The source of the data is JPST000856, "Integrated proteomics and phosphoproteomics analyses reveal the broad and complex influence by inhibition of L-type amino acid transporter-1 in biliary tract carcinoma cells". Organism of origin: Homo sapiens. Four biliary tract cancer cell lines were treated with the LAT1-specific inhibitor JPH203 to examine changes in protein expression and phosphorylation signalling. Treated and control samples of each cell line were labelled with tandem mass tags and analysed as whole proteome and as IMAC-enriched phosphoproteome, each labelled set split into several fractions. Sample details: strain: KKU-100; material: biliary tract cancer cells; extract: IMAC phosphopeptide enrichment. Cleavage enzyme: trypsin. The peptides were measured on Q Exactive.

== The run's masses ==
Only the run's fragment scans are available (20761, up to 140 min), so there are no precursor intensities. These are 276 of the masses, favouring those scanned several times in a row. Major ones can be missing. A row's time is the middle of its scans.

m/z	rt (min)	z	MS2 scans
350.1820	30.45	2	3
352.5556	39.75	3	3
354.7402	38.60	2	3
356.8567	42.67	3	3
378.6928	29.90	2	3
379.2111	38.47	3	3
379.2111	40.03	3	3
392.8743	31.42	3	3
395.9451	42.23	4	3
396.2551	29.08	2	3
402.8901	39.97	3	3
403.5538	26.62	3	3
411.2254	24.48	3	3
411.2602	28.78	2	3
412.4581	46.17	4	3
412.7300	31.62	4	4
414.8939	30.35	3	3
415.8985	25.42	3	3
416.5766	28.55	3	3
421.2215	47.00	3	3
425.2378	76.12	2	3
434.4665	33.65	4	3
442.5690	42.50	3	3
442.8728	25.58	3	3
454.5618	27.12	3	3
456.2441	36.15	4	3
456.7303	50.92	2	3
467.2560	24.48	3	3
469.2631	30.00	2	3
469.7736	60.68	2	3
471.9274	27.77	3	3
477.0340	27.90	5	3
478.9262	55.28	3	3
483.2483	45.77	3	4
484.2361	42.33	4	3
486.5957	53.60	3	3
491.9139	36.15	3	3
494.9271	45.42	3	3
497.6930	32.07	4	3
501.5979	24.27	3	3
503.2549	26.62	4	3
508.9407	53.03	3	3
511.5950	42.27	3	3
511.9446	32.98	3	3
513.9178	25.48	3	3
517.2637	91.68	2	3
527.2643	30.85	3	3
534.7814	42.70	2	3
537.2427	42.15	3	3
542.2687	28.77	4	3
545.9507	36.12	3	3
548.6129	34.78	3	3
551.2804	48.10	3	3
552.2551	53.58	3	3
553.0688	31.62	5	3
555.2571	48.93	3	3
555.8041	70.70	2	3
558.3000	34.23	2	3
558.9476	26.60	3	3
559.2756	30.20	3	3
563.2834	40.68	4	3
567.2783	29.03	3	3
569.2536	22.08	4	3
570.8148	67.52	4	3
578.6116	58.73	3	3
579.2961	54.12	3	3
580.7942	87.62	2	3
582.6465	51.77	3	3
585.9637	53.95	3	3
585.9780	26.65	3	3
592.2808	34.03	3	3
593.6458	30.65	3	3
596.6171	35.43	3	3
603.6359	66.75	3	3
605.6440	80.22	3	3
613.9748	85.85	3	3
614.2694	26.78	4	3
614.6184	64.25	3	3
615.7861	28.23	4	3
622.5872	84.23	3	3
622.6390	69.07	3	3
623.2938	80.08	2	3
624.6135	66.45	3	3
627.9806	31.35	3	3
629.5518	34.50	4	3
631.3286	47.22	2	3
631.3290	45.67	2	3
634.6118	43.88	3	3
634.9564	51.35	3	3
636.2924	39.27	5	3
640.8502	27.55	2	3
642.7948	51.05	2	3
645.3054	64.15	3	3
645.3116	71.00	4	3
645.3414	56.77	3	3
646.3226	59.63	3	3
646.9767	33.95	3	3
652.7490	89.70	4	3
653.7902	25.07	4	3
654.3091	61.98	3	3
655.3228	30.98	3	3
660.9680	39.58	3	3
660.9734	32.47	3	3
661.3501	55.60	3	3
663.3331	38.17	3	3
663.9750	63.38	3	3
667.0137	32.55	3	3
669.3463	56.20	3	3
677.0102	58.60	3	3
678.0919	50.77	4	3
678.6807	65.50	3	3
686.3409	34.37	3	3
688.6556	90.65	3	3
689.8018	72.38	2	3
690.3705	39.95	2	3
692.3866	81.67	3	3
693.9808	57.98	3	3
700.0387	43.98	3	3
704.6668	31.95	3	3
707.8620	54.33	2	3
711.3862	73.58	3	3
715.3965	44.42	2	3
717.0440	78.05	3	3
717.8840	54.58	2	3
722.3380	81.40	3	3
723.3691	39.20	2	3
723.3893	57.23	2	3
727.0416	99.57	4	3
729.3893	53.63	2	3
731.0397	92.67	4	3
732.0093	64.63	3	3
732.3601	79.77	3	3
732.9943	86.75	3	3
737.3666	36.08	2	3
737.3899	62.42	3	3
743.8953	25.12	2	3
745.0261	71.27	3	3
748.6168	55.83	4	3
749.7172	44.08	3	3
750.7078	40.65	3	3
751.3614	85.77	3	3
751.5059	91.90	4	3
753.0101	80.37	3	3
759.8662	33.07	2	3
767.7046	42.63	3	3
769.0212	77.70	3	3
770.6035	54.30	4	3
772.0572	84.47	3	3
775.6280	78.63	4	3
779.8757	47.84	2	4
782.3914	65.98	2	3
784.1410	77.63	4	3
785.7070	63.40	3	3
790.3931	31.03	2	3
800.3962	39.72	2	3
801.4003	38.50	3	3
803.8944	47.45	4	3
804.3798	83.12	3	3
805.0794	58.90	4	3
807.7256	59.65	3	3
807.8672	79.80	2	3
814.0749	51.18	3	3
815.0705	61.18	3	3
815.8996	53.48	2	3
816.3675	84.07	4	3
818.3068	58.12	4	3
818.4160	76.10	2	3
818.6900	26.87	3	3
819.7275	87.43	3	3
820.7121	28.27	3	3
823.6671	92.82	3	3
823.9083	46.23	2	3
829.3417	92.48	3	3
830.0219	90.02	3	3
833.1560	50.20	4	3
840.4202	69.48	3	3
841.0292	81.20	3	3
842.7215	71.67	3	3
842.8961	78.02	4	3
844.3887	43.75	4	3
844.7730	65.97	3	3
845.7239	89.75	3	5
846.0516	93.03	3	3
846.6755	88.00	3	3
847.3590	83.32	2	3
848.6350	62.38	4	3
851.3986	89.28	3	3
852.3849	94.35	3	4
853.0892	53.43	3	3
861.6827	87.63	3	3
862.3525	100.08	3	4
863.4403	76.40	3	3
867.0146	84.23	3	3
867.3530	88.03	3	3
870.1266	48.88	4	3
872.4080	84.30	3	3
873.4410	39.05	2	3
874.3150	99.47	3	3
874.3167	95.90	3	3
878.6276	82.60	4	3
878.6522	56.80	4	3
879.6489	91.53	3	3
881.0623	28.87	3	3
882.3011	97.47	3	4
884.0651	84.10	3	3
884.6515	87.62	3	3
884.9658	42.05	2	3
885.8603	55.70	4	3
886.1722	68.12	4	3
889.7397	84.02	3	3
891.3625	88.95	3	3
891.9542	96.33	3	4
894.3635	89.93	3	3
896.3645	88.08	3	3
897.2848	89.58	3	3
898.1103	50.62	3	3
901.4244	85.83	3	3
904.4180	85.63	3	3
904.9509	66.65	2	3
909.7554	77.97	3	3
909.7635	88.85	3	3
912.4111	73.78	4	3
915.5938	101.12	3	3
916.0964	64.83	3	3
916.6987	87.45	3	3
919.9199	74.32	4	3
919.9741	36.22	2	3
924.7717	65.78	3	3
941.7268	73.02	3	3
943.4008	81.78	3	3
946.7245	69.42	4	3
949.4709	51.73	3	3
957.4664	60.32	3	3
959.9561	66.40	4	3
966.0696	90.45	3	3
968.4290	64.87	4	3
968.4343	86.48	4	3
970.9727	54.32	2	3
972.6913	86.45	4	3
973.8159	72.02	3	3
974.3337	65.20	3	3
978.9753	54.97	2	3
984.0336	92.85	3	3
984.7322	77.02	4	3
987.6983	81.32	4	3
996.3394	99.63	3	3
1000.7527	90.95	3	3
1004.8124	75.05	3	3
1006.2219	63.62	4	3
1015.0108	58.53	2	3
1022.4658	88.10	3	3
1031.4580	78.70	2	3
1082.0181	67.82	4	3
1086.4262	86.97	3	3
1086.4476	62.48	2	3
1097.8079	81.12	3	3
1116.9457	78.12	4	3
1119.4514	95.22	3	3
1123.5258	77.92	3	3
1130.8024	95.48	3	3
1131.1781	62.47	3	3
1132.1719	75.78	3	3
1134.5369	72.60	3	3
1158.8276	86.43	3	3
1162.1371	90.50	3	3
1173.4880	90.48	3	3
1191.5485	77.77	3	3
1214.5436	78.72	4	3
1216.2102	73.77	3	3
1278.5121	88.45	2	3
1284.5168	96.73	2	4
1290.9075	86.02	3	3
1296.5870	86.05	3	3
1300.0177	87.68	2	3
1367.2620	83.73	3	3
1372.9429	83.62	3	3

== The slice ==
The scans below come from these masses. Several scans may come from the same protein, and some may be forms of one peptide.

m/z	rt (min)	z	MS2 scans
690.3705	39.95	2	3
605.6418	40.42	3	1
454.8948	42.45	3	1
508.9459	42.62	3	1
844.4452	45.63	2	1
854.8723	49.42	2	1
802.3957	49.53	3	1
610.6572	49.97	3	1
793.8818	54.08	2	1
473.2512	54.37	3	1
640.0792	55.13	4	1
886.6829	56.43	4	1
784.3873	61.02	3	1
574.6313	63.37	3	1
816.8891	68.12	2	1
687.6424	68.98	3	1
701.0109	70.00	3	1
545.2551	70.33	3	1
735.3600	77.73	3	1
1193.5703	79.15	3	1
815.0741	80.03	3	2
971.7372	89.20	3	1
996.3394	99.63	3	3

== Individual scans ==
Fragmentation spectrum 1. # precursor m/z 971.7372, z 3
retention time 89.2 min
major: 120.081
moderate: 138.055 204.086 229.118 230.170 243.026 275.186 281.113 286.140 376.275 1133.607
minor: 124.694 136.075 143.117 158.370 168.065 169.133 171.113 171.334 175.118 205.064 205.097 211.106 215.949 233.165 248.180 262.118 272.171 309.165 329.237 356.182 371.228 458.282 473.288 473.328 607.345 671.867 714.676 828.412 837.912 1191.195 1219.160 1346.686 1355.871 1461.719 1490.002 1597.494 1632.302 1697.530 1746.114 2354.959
Matches: no reliable match

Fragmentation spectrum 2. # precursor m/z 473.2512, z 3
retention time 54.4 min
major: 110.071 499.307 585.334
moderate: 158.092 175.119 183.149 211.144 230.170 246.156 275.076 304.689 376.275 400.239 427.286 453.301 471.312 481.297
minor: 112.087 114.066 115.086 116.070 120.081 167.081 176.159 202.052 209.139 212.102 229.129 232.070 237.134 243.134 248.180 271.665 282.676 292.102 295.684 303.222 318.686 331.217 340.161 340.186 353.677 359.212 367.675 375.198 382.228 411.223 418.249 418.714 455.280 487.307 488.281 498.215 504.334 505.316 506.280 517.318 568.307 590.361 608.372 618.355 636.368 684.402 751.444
Matches:
1. [+229.1629]-TS[+79.9663]VHVPLEAR, 0.98
Source protein: Fibroblast growth factor receptor substrate 2 (FRS2, Q8WU20)
Marked peaks:
imm(H) 110.07
imm(R-NH3) 112.09
y1-NH3 158.09
y1 175.12
PL-CO internal 183.15
VH-CO internal 209.14
PL internal 211.14
y2-NH3 229.13
tag ion 230.17
VH internal 237.13
LE internal 243.13
y2 246.16
a1 303.22
b4-H3PO4++ 318.69
b1 331.22
PLE internal 340.19
b4++ 367.68
y3 375.20
b2-H3PO4 400.24
PLEA internal 411.22
y4 488.28
b2 498.22
b3-H3PO4 499.31
y5-NH3 568.31
y5 585.33
b4-H3PO4 636.37
y6 684.40

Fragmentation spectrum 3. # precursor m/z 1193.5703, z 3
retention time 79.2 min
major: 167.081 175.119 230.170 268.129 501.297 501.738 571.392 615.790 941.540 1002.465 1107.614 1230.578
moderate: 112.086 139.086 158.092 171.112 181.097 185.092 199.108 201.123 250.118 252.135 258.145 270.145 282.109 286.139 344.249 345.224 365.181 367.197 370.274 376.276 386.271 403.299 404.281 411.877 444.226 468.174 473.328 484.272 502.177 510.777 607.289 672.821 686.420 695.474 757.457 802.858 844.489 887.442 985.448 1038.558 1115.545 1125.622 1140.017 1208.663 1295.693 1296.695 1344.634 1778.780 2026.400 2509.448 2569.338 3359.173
Matches:
1. [+229.1629]-RDPS[+79.9663]SNDINGGMEPTPSTVSTPSPSADLLGLR picked at isotope +1, 0.90
Marked peaks:
imm(R-NH3) 112.09
y1-NH3 158.09
PS-H2O internal 167.08
LG internal 171.11
y1 175.12
PT-H2O internal 181.10
PS internal 185.09
PT internal 199.11
TV internal 201.12
tag ion 230.17
TPS-H2O internal 268.13
TPS internal 286.14
y3 345.22
b1 386.27
b2-NH3 484.27
b2 501.30
y5 571.39
y6 686.42
y7 757.46
y8 844.49
y9 941.54
y11-H2O 1107.61
y11 1125.62
y12-H2O 1208.66
y13-H2O 1295.69
y13-H2O isotope 1296.70

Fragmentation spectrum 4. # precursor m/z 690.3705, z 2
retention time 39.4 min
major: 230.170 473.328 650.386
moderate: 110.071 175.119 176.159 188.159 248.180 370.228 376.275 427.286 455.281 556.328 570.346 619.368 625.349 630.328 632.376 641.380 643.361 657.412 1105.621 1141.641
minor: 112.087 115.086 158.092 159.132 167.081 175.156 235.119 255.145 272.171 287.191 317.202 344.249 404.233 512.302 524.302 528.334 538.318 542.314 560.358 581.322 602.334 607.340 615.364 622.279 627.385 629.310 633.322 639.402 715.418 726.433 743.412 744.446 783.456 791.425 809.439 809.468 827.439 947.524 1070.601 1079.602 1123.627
Matches:
1. [+229.1629]-PQTS[+79.9663]PSPK[+229.1629], 0.85
2. [+229.1629]-PQT[+79.9663]SPSPK[+229.1629], 0.05
3. [+229.1629]-PQTSPS[+79.9663]PK[+229.1629], 0.05
Same sequence; the site is what is uncertain.
Source protein: Adenylyl cyclase-associated protein 1 (CAP1, Q01518)
Marked peaks for the leading candidate:
tag ion 230.17
y1 376.28
a2 427.29
b2 455.28
y2 473.33
a3 528.33
b3-H2O 538.32
b3 556.33
y3 560.36
b4-H3PO4 625.35
y4-H2O 639.40
parent-H3PO4++ 641.38
y4 657.41
y5-H3PO4 726.43
b6-H3PO4 809.44

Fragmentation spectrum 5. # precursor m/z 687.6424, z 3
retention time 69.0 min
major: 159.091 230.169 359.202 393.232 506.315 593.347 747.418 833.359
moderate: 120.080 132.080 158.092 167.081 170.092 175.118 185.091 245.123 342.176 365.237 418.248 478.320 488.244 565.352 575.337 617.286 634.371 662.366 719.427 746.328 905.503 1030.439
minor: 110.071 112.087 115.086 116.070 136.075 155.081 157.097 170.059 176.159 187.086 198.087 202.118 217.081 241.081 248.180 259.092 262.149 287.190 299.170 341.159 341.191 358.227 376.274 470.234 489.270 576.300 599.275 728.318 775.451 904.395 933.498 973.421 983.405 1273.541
Matches:
1. [+229.1629]-YLSPGWGS[+79.9663]ASEEEPSR, 0.99
Source protein: La-related protein 6 (LARP6, Q9BRS8)
Marked peaks:
imm(R-NH3) 112.09
imm(Y) 136.08
PG internal 155.08
SP-CO internal 157.10
y1-NH3 158.09
imm(W) 159.09
SP-H2O internal 167.08
y1 175.12
SP internal 185.09
SE internal 217.08
tag ion 230.17
EE-H2O internal 241.08
y2-NH3 245.12
EE internal 259.09
y2 262.15
PGW internal 341.16
y3-H2O 341.19
y3-NH3 342.18
y3 359.20
a1 365.24
b1 393.23
y4-H2O 470.23
a2 478.32
y4 488.24
b2 506.32
a3 565.35
b3-H2O 575.34
b3 593.35
y5-H2O 599.28
y5 617.29
a5 719.43
y6-H2O 728.32
y6 746.33
b5 747.42
y7 833.36
y8 904.40
a6 905.50
b6 933.50
y9-H3PO4 973.42
y10-H3PO4 1030.44
y12-H3PO4 1273.54

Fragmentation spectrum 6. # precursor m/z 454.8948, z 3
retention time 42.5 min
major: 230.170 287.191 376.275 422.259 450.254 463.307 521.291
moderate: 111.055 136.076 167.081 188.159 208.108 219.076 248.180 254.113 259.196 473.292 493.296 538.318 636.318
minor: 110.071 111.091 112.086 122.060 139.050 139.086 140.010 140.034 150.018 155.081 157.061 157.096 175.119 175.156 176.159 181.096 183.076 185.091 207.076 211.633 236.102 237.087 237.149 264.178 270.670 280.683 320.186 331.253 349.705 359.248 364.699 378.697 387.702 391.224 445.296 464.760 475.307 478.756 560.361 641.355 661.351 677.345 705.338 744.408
Matches:
1. [+229.1629]-GYADS[+79.9663]PSK[+229.1629], 0.99
Source protein: Adenylyl cyclase-associated protein 1 (CAP1, Q01518)
Marked peaks:
imm(Y) 136.08
PS-CO internal 157.10
PS-H2O internal 167.08
PS internal 185.09
tag ion 230.17
a1 259.20
y3++ 280.68
b1 287.19
y1-NH3 359.25
y1 376.28
a2 422.26
y2-H2O 445.30
b2 450.25
y2 463.31
a3 493.30
b3 521.29
y3 560.36
b4 636.32
b5-H3PO4 705.34
y5-H3PO4 744.41

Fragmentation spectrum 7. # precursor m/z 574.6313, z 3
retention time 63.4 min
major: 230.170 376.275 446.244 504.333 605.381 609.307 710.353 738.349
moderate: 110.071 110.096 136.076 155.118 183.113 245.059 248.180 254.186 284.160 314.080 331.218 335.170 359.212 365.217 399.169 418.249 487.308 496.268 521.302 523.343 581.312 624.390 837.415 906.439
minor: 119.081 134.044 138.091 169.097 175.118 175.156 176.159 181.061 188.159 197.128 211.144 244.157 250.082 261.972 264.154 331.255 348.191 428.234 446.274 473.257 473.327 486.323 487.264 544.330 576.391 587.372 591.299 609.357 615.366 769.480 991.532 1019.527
Matches:
1. [+229.1629]-ESYEVS[+79.9663]LTQK[+229.1629], 0.99
Source protein: OCIA domain-containing protein 1 (OCIAD1, Q9NX40)
Marked peaks:
imm(Y) 136.08
tag ion 230.17
y2-NH3++ 244.16
a1 331.22
b1 359.21
y1 376.28
a2 418.25
b2-H2O 428.23
b2 446.24
y2-H2O 486.32
y2-NH3 487.31
y2 504.33
a3 581.31
y3-H2O 587.37
b3-H2O 591.30
y3 605.38
b3 609.31
a4 710.35
b4 738.35
b5 837.42
b6-H3PO4 906.44
b7-H3PO4 1019.53

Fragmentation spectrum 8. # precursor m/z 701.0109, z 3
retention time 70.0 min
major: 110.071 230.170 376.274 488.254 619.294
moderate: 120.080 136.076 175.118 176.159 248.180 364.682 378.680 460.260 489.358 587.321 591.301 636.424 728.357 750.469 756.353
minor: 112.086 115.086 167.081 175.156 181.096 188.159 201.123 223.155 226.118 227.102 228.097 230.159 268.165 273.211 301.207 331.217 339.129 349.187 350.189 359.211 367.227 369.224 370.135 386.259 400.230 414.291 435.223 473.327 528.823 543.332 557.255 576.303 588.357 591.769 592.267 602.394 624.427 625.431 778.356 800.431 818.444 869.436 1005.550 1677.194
Matches:
1. [+229.1629]-EEMHLEDS[+79.9663]ANFIK[+229.1629], 0.99
Source protein: Sarcoplasmic/endoplasmic reticulum calcium ATPase 2 (ATP2A2, P16615)
Marked peaks:
imm(H) 110.07
imm(F) 120.08
tag ion 230.17
a1 331.22
b1 359.21
y4-NH3++ 367.23
y1 376.27
b4++ 378.68
b5++ 435.22
a2 460.26
b2 488.25
y2 489.36
b7++ 557.26
a3 591.30
b8-H3PO4++ 591.77
b8-H3PO4++ isotope 592.27
b3 619.29
y3 636.42
a4 728.36
y4 750.47
b4 756.35
b5 869.44
y7-H3PO4 1005.55

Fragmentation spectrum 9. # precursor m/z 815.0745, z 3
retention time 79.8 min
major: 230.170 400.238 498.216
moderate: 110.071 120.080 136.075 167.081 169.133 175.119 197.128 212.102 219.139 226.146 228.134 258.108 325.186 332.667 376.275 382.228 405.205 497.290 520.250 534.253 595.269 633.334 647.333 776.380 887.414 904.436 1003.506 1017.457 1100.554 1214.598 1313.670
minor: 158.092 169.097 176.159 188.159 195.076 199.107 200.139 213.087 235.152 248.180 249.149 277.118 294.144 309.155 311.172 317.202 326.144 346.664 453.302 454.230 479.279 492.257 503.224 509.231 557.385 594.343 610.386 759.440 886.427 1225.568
Matches:
1. [+229.1629]-ST[+79.9663]PPPNNLVNPVQELETER, 0.98
Source protein: EH domain-binding protein 1 (EHBP1, Q8NDI1)
Marked peaks:
y1-NH3 158.09
PV-CO internal 169.13
y1 175.12
PV internal 197.13
NL-CO internal 200.14
PN internal 212.10
NL internal 228.13
tag ion 230.17
QE internal 258.11
PPN internal 309.16
VNP internal 311.17
b1 317.20
PVQ internal 325.19
PNN internal 326.14
b2-H3PO4 400.24
y3 405.21
PVQE internal 454.23
b3-H3PO4 497.29
b2 498.22
PPPNN internal 520.25
y4 534.25
b4-H3PO4 594.34
b3 595.27
PPPNNL internal 633.33
y5 647.33
y6 776.38
y7-H2O 886.43
y7-NH3 887.41
y7 904.44
y8 1003.51
b7 1017.46
y9 1100.55
y10 1214.60
y11 1313.67

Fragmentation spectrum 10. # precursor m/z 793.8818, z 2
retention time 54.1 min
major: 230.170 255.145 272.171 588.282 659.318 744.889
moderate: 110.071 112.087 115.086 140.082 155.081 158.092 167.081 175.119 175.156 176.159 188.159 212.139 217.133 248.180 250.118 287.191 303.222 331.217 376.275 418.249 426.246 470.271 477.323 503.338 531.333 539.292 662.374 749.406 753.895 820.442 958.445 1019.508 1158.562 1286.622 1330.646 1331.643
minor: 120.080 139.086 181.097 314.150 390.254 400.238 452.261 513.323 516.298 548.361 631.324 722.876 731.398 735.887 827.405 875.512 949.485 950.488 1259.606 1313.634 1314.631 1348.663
Matches:
1. [+229.1629]-TSLMSAES[+79.9663]PTPR picked at isotope +1, 0.90
2. [+229.1629]-TSLMSAESPT[+79.9663]PR picked at isotope +1, 0.10
Same sequence; the site is what is uncertain.
Source protein: Presenilin-2 (PSEN2, P49810)
Marked peaks for the leading candidate:
imm(R-NH3) 112.09
y1-NH3 158.09
y1 175.12
tag ion 230.17
y2-NH3 255.15
y2 272.17
a1 303.22
b1 331.22
a2 390.25
b2-H2O 400.24
b2 418.25
y4-H2O 452.26
y4 470.27
a3 503.34
b3-H2O 513.32
b3 531.33
y5-H3PO4 539.29
b4 662.37
b5-H2O 731.40
b5 749.41
b6 820.44
b7 949.49
b7 isotope 950.49

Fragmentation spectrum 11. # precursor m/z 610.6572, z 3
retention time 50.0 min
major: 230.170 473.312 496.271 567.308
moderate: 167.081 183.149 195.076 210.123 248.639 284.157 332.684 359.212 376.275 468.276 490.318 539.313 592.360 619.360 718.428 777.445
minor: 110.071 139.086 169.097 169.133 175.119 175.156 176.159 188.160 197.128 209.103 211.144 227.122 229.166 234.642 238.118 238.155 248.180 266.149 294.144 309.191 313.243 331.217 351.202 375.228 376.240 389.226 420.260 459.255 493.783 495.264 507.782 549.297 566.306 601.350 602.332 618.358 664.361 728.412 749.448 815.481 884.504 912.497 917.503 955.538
Matches:
1. [+229.1629]-EHAPLAS[+79.9663]PVENK[+229.1629], 0.99
Source protein: Zinc finger and BTB domain-containing protein 21 (ZBTB21, Q9ULJ3)
Marked peaks:
imm(H) 110.07
AP internal 169.10
PV-CO internal 169.13
PL-CO internal 183.15
PV internal 197.13
HA internal 209.10
PL internal 211.14
tag ion 230.17
b2++ 248.64
b3++ 284.16
a1 331.22
b4++ 332.68
y4-NH3++ 351.20
b1 359.21
y1 376.28
b5++ 389.23
b7-H3PO4++ 459.26
a2 468.28
y2 490.32
b2 496.27
b8-H3PO4++ 507.78
a3 539.31
b3-H2O 549.30
b3 567.31
y3-H2O 601.35
y3-NH3 602.33
y3 619.36
b4 664.36
y4 718.43
a5 749.45
b5 777.45
y5 815.48
y6-H3PO4 884.50
b7-H3PO4 917.50
y7-H3PO4 955.54

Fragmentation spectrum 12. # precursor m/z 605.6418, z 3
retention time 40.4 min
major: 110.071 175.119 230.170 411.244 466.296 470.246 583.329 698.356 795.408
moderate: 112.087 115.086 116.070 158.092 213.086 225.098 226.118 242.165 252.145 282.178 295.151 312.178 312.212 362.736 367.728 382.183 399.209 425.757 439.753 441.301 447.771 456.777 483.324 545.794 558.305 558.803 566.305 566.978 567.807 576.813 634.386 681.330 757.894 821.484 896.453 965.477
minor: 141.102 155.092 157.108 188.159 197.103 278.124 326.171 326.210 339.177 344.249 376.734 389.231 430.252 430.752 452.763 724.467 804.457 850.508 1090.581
Matches:
1. [+229.1629]-PRPATS[+79.9663]TPDLASHR, 0.90
2. [+229.1629]-PRPAT[+79.9663]STPDLASHR, 0.10
Same sequence; the site is what is uncertain.
Source protein: Tyrosine-protein phosphatase non-receptor type 14 (PTPN14, Q15678)
Marked peaks for the leading candidate:
imm(H) 110.07
imm(R-NH3) 112.09
y1-H2O 157.11
y1-NH3 158.09
y1 175.12
SH-CO internal 197.10
PD internal 213.09
SH internal 225.10
tag ion 230.17
b2++ 242.17
b3-NH3++ 282.18
y2-NH3 295.15
y2 312.18
PDL internal 326.17
b4++ 326.21
b5-H2O++ 367.73
b5++ 376.73
y3-NH3 382.18
y3 399.21
b6-H3PO4++ 411.24
b2-NH3 466.30
y4 470.25
b2 483.32
y5-NH3 566.31
b9-H3PO4++ 567.81
y5 583.33
b4-NH3 634.39
y6-NH3 681.33
y6 698.36
y7 795.41
b6-H3PO4 821.48
y8 896.45
y9-H3PO4 965.48

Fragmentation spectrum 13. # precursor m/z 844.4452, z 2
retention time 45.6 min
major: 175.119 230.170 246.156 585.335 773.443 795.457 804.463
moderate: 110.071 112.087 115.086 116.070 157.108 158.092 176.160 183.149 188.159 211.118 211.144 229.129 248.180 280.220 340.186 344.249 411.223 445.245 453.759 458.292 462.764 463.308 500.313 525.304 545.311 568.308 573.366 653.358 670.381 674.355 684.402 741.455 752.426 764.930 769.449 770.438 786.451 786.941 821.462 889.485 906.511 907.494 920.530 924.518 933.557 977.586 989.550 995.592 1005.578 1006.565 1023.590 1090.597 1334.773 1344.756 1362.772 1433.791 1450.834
Against scan 2, this peptide measures about 270.14 Da heavier. The peaks in common include that scan's y1, y2, y5 and y6.
Matches:
1. [+229.1629]-NRTS[+79.9663]VHVPLEAR, 0.95
Source protein: Fibroblast growth factor receptor substrate 2 (FRS2, Q8WU20)
Marked peaks:
imm(H) 110.07
imm(R-NH3) 112.09
y1-H2O 157.11
y1-NH3 158.09
y1 175.12
PL-CO internal 183.15
PL internal 211.14
y2-NH3 229.13
tag ion 230.17
y2 246.16
PLE internal 340.19
PLEA internal 411.22
b6-H3PO4++ 453.76
b2 500.31
y5-NH3 568.31
a3 573.37
y5 585.34
b4-H3PO4 670.38
y6 684.40
b5-H3PO4 769.45
parent-H3PO4++ 795.46
y7 821.46
b6-H3PO4 906.51
y8 920.53
y9-H3PO4 989.55
b7-H3PO4 1005.58
y10-H3PO4 1090.60
b10-H3PO4 1344.76

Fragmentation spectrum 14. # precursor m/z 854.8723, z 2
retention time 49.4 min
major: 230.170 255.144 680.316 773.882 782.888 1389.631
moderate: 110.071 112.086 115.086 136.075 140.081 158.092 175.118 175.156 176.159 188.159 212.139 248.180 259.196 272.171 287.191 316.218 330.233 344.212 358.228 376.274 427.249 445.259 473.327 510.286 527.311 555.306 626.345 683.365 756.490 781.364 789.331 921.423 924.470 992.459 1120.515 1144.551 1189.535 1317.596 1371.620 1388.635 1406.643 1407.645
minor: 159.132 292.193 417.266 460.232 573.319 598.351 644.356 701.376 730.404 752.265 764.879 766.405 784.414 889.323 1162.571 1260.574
Matches:
1. [+229.1629]-GASQAGM[+15.9949]T[+79.9663]GYGMPR, 0.85
2. [+229.1629]-GAS[+79.9663]QAGM[+15.9949]TGYGMPR, 0.15
Same sequence; the site is what is uncertain.
Source protein: Transgelin-2 (TAGLN2, P37802) (or a close relative)
Marked peaks for the leading candidate:
imm(R-NH3) 112.09
imm(Y) 136.08
y1-NH3 158.09
y1 175.12
tag ion 230.17
y2-NH3 255.14
a1 259.20
y2 272.17
b1 287.19
a2 330.23
b2 358.23
a3 417.27
b3-H2O 427.25
b3 445.26
y4 460.23
b4-H2O 555.31
b4 573.32
b5-H2O 626.35
b5 644.36
y6 680.32
b6-H2O 683.37
b6 701.38
b7-CH4SO 784.41

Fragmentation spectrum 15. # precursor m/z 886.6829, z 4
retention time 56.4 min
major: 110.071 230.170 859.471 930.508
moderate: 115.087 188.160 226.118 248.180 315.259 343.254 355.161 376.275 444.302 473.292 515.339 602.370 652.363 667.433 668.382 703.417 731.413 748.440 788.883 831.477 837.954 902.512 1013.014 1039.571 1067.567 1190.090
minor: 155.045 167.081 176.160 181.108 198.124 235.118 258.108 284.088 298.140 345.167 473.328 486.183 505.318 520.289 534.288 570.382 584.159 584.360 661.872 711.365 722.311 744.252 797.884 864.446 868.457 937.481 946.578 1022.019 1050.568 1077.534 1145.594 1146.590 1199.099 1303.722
Matches:
1. [+229.1629]-LTASEQAHPQEPAESAHEPRLS[+79.9663]AEYEK[+229.1629], 0.99
Source protein: A-kinase anchor protein 12 (AKAP12, Q02952)
Marked peaks:
imm(H) 110.07
PQ-CO internal 198.12
PQ internal 226.12
tag ion 230.17
HP internal 235.12
EQ internal 258.11
EPA internal 298.14
a1 315.26
b1 343.25
PQE internal 355.16
y1 376.28
b2 444.30
y2 505.32
b3 515.34
b8++ 534.29
b4-H2O 584.36
b4 602.37
y9-H3PO4++ 652.36
y3 668.38
a5 703.42
b11++ 711.37
b5 731.41
a6 831.48
b6 859.47
y13-H3PO4++ 864.45
y5 868.46
a7 902.51
b7 930.51
y6-H3PO4 937.48
y16-H3PO4++ 1013.01
a8 1039.57
y7-H3PO4 1050.57
b8 1067.57
y17-H3PO4++ 1077.53
b20-NH3++ 1190.09
y9-H3PO4 1303.72

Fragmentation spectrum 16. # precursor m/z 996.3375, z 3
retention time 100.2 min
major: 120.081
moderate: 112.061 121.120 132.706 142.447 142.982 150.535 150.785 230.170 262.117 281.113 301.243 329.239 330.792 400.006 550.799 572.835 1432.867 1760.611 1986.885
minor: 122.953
Matches: none found

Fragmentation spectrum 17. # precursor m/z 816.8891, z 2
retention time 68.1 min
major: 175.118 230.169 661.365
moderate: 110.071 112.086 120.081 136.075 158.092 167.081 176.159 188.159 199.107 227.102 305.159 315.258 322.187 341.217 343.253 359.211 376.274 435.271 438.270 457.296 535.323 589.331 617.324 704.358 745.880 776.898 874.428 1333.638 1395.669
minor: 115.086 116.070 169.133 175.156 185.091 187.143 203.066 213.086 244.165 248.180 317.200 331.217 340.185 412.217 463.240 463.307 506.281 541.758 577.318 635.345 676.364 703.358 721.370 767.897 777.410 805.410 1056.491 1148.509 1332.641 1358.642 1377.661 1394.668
Matches:
1. [+229.1629]-LNC[+57.0215]STS[+79.9663]PEIFR, 0.98
Source protein: La-related protein 6 (LARP6, Q9BRS8)
Marked peaks:
imm(R-NH3) 112.09
imm(F) 120.08
y1-NH3 158.09
y1 175.12
tag ion 230.17
y2-NH3 305.16
a1 315.26
y2 322.19
PEI internal 340.19
b1 343.25
y3 435.27
b2 457.30
a3 589.33
b3 617.32
y5 661.37
a4 676.36
b4 704.36
parent-H3PO4++ 767.90
a5 777.41
b5 805.41
b6-H3PO4 874.43

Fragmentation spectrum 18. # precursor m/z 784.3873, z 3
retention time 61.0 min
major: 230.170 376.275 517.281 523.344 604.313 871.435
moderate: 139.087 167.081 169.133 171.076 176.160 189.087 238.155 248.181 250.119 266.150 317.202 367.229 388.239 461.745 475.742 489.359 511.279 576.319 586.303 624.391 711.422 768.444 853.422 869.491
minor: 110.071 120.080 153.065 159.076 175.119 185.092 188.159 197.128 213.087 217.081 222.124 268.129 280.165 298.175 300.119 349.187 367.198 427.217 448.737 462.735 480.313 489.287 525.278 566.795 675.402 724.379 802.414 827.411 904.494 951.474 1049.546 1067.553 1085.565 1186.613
Matches:
1. [+229.1629]-SAESPTS[+79.9663]PVTSETGSTFK[+229.1629], 0.95
Source protein: A-kinase anchor protein 12 (AKAP12, Q02952)
Marked peaks:
imm(F) 120.08
TG internal 159.08
SP-H2O internal 167.08
PV-CO internal 169.13
TS-H2O internal 171.08
SP internal 185.09
TS internal 189.09
PV internal 197.13
ES internal 217.08
tag ion 230.17
PVT-H2O internal 280.17
PVT internal 298.18
b1 317.20
y1 376.28
b2 388.24
a3 489.29
b3 517.28
y2 523.34
a4 576.32
b4-H2O 586.30
b4 604.31
y3 624.39
y4 711.42
y5 768.44
b6 802.41
y6 869.49
b7-H3PO4 871.44
b9-H3PO4 1067.55
y8 1085.57
y9 1186.61

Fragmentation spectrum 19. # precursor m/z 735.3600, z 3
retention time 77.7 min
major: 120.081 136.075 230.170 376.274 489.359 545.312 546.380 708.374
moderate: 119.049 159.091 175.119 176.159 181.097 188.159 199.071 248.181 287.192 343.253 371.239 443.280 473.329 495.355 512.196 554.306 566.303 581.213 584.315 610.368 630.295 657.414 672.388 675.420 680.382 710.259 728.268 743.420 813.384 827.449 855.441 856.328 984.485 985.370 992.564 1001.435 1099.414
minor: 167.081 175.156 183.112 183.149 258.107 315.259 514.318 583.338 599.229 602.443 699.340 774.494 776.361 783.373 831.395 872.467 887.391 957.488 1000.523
Matches:
1. [+229.1629]-S[+79.9663]DSEQENISMVEGLK[+229.1629], 0.90
2. [+229.1629]-SDS[+79.9663]EQENISMVEGLK[+229.1629], 0.10
Same sequence; the site is what is uncertain.
Source protein: SHC SH2 domain-binding protein 1 (SHCBP1, Q8NEM2)
Marked peaks for the leading candidate:
tag ion 230.17
y1 376.27
y2 489.36
b2 512.20
y3 546.38
b3-H2O 581.21
b3 599.23
b4-H3PO4 630.30
y4-H2O 657.41
y4 675.42
b4-H2O 710.26
b4 728.27
y5 774.49
b5 856.33
b6-H3PO4 887.39
b6 985.37
y7 992.56
b7-H3PO4 1001.44
b7 1099.41

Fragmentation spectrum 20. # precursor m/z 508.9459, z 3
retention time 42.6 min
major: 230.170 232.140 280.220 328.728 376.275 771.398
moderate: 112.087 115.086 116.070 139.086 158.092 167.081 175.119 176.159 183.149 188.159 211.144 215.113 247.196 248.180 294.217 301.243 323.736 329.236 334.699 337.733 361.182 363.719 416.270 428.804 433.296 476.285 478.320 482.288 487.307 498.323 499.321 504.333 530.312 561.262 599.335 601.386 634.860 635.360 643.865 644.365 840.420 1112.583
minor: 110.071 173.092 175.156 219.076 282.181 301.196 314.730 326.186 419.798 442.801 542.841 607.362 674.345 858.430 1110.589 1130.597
Matches:
1. [+229.1629]-K[+229.1629]S[+79.9663]PLAEEGR, 0.99
Source protein: La-related protein 6 (LARP6, Q9BRS8)
Marked peaks:
imm(R-NH3) 112.09
y1-NH3 158.09
y1 175.12
y2-NH3 215.11
tag ion 230.17
y2 232.14
PLA internal 282.18
b1++ 294.22
b2-H3PO4++ 328.73
y3 361.18
parent-H3PO4+++ 476.29
y5 561.26
y6 674.35
y7 771.40
y8-H3PO4 840.42

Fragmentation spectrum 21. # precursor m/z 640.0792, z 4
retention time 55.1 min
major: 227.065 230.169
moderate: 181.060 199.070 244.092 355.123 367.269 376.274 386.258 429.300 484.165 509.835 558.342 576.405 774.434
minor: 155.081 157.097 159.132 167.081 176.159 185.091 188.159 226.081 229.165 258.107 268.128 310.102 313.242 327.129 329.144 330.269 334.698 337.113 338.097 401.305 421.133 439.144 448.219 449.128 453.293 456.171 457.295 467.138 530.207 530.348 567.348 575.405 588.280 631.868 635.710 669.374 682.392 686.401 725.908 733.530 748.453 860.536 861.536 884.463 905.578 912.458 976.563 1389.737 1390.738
Matches:
1. [+42.0106]-S[+79.9663]DQEAK[+229.1629]PSTEDLGDK[+229.1629]K[+229.1629], 0.99
Source protein: Small ubiquitin-related modifier 1 (SUMO1, P63165)
Marked peaks:
b2-H3PO4 227.07
tag ion 230.17
QEA internal 329.14
b3-H3PO4 355.12
y2++ 367.27
y1 376.27
y4++ 453.29
b4-H3PO4 484.17
y5++ 509.84
PSTED internal 530.21
y6-H2O++ 558.34
y6++ 567.35
y7++ 631.87
y11+++ 635.71
y8++ 682.39
QEAK[+229.1629] internal 686.40
y9++ 725.91
y2 733.53
y10++ 774.43
y4 905.58
b6-H3PO4 912.46

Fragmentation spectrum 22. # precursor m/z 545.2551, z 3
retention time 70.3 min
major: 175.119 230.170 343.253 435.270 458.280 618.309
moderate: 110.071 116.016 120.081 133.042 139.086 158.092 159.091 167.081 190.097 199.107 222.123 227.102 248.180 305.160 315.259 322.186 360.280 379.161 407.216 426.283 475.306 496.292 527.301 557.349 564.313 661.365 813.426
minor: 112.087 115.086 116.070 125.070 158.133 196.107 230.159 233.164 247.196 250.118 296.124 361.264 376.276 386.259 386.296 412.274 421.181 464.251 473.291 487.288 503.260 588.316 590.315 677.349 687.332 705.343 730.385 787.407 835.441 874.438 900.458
Against scan 17, this peptide measures about 0.98 Da heavier. Recurring here: scan 17's b1, y1, y2, y3 and y5. Shifted by that mass: scan 17's b2 to 458.28, b3 to 618.31.
Matches:
1. [+229.1629]-LN[+0.9840]C[+57.0215]S[+79.9663]TSPEIFR, 0.90
Source protein: La-related protein 6 (LARP6, Q9BRS8)
Marked peaks:
imm(R-NH3) 112.09
imm(F) 120.08
imm(C(cam)) 133.04
y1-NH3 158.09
y1 175.12
PE-CO internal 199.11
PE internal 227.10
tag ion 230.17
y2-NH3 305.16
a1 315.26
y2 322.19
b1 343.25
y3 435.27
b2 458.28
y4 564.31
a3 590.32
b3 618.31
y5 661.37
b4-H3PO4 687.33
y6-H2O 730.39

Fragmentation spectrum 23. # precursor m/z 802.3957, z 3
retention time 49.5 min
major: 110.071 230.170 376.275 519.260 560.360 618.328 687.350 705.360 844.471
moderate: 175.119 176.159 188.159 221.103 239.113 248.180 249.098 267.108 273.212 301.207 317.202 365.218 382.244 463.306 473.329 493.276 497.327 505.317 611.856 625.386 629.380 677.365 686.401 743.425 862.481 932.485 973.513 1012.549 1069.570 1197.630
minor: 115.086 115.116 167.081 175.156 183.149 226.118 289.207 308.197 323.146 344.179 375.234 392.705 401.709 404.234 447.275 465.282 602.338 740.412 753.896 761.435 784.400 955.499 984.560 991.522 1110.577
Matches:
1. [+229.1629]-SSDVSPPLGQHETGGS[+79.9663]PSK[+229.1629], 0.95
Source protein: Serine/threonine-protein kinase Nek1 (NEK1, Q96PY6)
Marked peaks:
imm(H) 110.07
tag ion 230.17
HE-CO internal 239.11
HE-H2O internal 249.10
HE internal 267.11
a1 289.21
PPL internal 308.20
b1 317.20
GQH internal 323.15
PPLG internal 365.22
y1 376.28
b2 404.23
y2 463.31
PPLGQ internal 493.28
b3 519.26
y3 560.36
b4 618.33
y4-H3PO4 629.38
a5 677.37
y5-H3PO4 686.40
b5-H2O 687.35
b5 705.36
y6-H3PO4 743.43
b6-H2O 784.40
y7-H3PO4 844.47
y8-H3PO4 973.51
a8 984.56
b8 1012.55
b9 1069.57
y9-H3PO4 1110.58
b10 1197.63

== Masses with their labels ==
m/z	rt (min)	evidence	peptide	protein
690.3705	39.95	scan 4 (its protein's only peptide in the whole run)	[+229.1629]-PQTS[+79.9663]PSPK[+229.1629] (site uncertain)	CAP1 (rests on one peptide)
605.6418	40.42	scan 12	[+229.1629]-PRPATS[+79.9663]TPDLASHR (site uncertain)	PTPN14
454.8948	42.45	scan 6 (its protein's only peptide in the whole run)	[+229.1629]-GYADS[+79.9663]PSK[+229.1629]	CAP1 (rests on one peptide)
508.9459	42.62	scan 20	[+229.1629]-K[+229.1629]S[+79.9663]PLAEEGR	LARP6
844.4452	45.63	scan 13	[+229.1629]-NRTS[+79.9663]VHVPLEAR	FRS2
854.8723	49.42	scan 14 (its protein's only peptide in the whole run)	[+229.1629]-GASQAGM[+15.9949]T[+79.9663]GYGMPR (site uncertain)	TAGLN2 (or a close relative) (rests on one peptide)
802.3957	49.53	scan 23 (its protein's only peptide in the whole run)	[+229.1629]-SSDVSPPLGQHETGGS[+79.9663]PSK[+229.1629]	NEK1 (rests on one peptide)
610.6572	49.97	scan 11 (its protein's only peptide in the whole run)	[+229.1629]-EHAPLAS[+79.9663]PVENK[+229.1629]	ZBTB21 (rests on one peptide)
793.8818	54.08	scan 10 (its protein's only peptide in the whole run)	[+229.1629]-TSLMSAES[+79.9663]PTPR picked at isotope +1 (site uncertain)	PSEN2 (rests on one peptide)
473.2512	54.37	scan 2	[+229.1629]-TS[+79.9663]VHVPLEAR	FRS2
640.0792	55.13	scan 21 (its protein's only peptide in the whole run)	[+42.0106]-S[+79.9663]DQEAK[+229.1629]PSTEDLGDK[+229.1629]K[+229.1629]	SUMO1 (rests on one peptide)
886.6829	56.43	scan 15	[+229.1629]-LTASEQAHPQEPAESAHEPRLS[+79.9663]AEYEK[+229.1629]	AKAP12
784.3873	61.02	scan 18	[+229.1629]-SAESPTS[+79.9663]PVTSETGSTFK[+229.1629]	AKAP12
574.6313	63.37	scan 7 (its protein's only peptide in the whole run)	[+229.1629]-ESYEVS[+79.9663]LTQK[+229.1629]	OCIAD1 (rests on one peptide)
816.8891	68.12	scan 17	[+229.1629]-LNC[+57.0215]STS[+79.9663]PEIFR	LARP6
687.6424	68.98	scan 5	[+229.1629]-YLSPGWGS[+79.9663]ASEEEPSR	LARP6
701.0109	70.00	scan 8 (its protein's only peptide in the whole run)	[+229.1629]-EEMHLEDS[+79.9663]ANFIK[+229.1629]	ATP2A2 (rests on one peptide)
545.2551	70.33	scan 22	[+229.1629]-LN[+0.9840]C[+57.0215]S[+79.9663]TSPEIFR	LARP6
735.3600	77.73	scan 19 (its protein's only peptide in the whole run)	[+229.1629]-S[+79.9663]DSEQENISMVEGLK[+229.1629] (site uncertain)	SHCBP1 (rests on one peptide)
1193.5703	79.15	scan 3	[+229.1629]-RDPS[+79.9663]SNDINGGMEPTPSTVSTPSPSADLLGLR picked at isotope +1	-
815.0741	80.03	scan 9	[+229.1629]-ST[+79.9663]PPPNNLVNPVQELETER	EHBP1
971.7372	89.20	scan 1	unknown	-
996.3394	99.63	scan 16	unknown	-

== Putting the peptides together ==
- Scans 2 and 13: 2 peptides of Fibroblast growth factor receptor substrate 2 (FRS2, Q8WU20). These scans cover residues 208-219 of its 508 residues.
- Scans 4 and 6: 2 peptides of Adenylyl cyclase-associated protein 1 (CAP1, Q01518). These scans cover residues 30-37 and 305-312 of its 475 residues.
- Scans 5, 17, 20 and 22: 3 peptides of La-related protein 6 (LARP6, Q9BRS8). These scans cover residues 49-64 and 395-414 of its 491 residues.
- Scans 15 and 18: 2 peptides of A-kinase anchor protein 12 (AKAP12, Q02952). These scans cover residues 280-297 and 350-376 of its 1782 residues.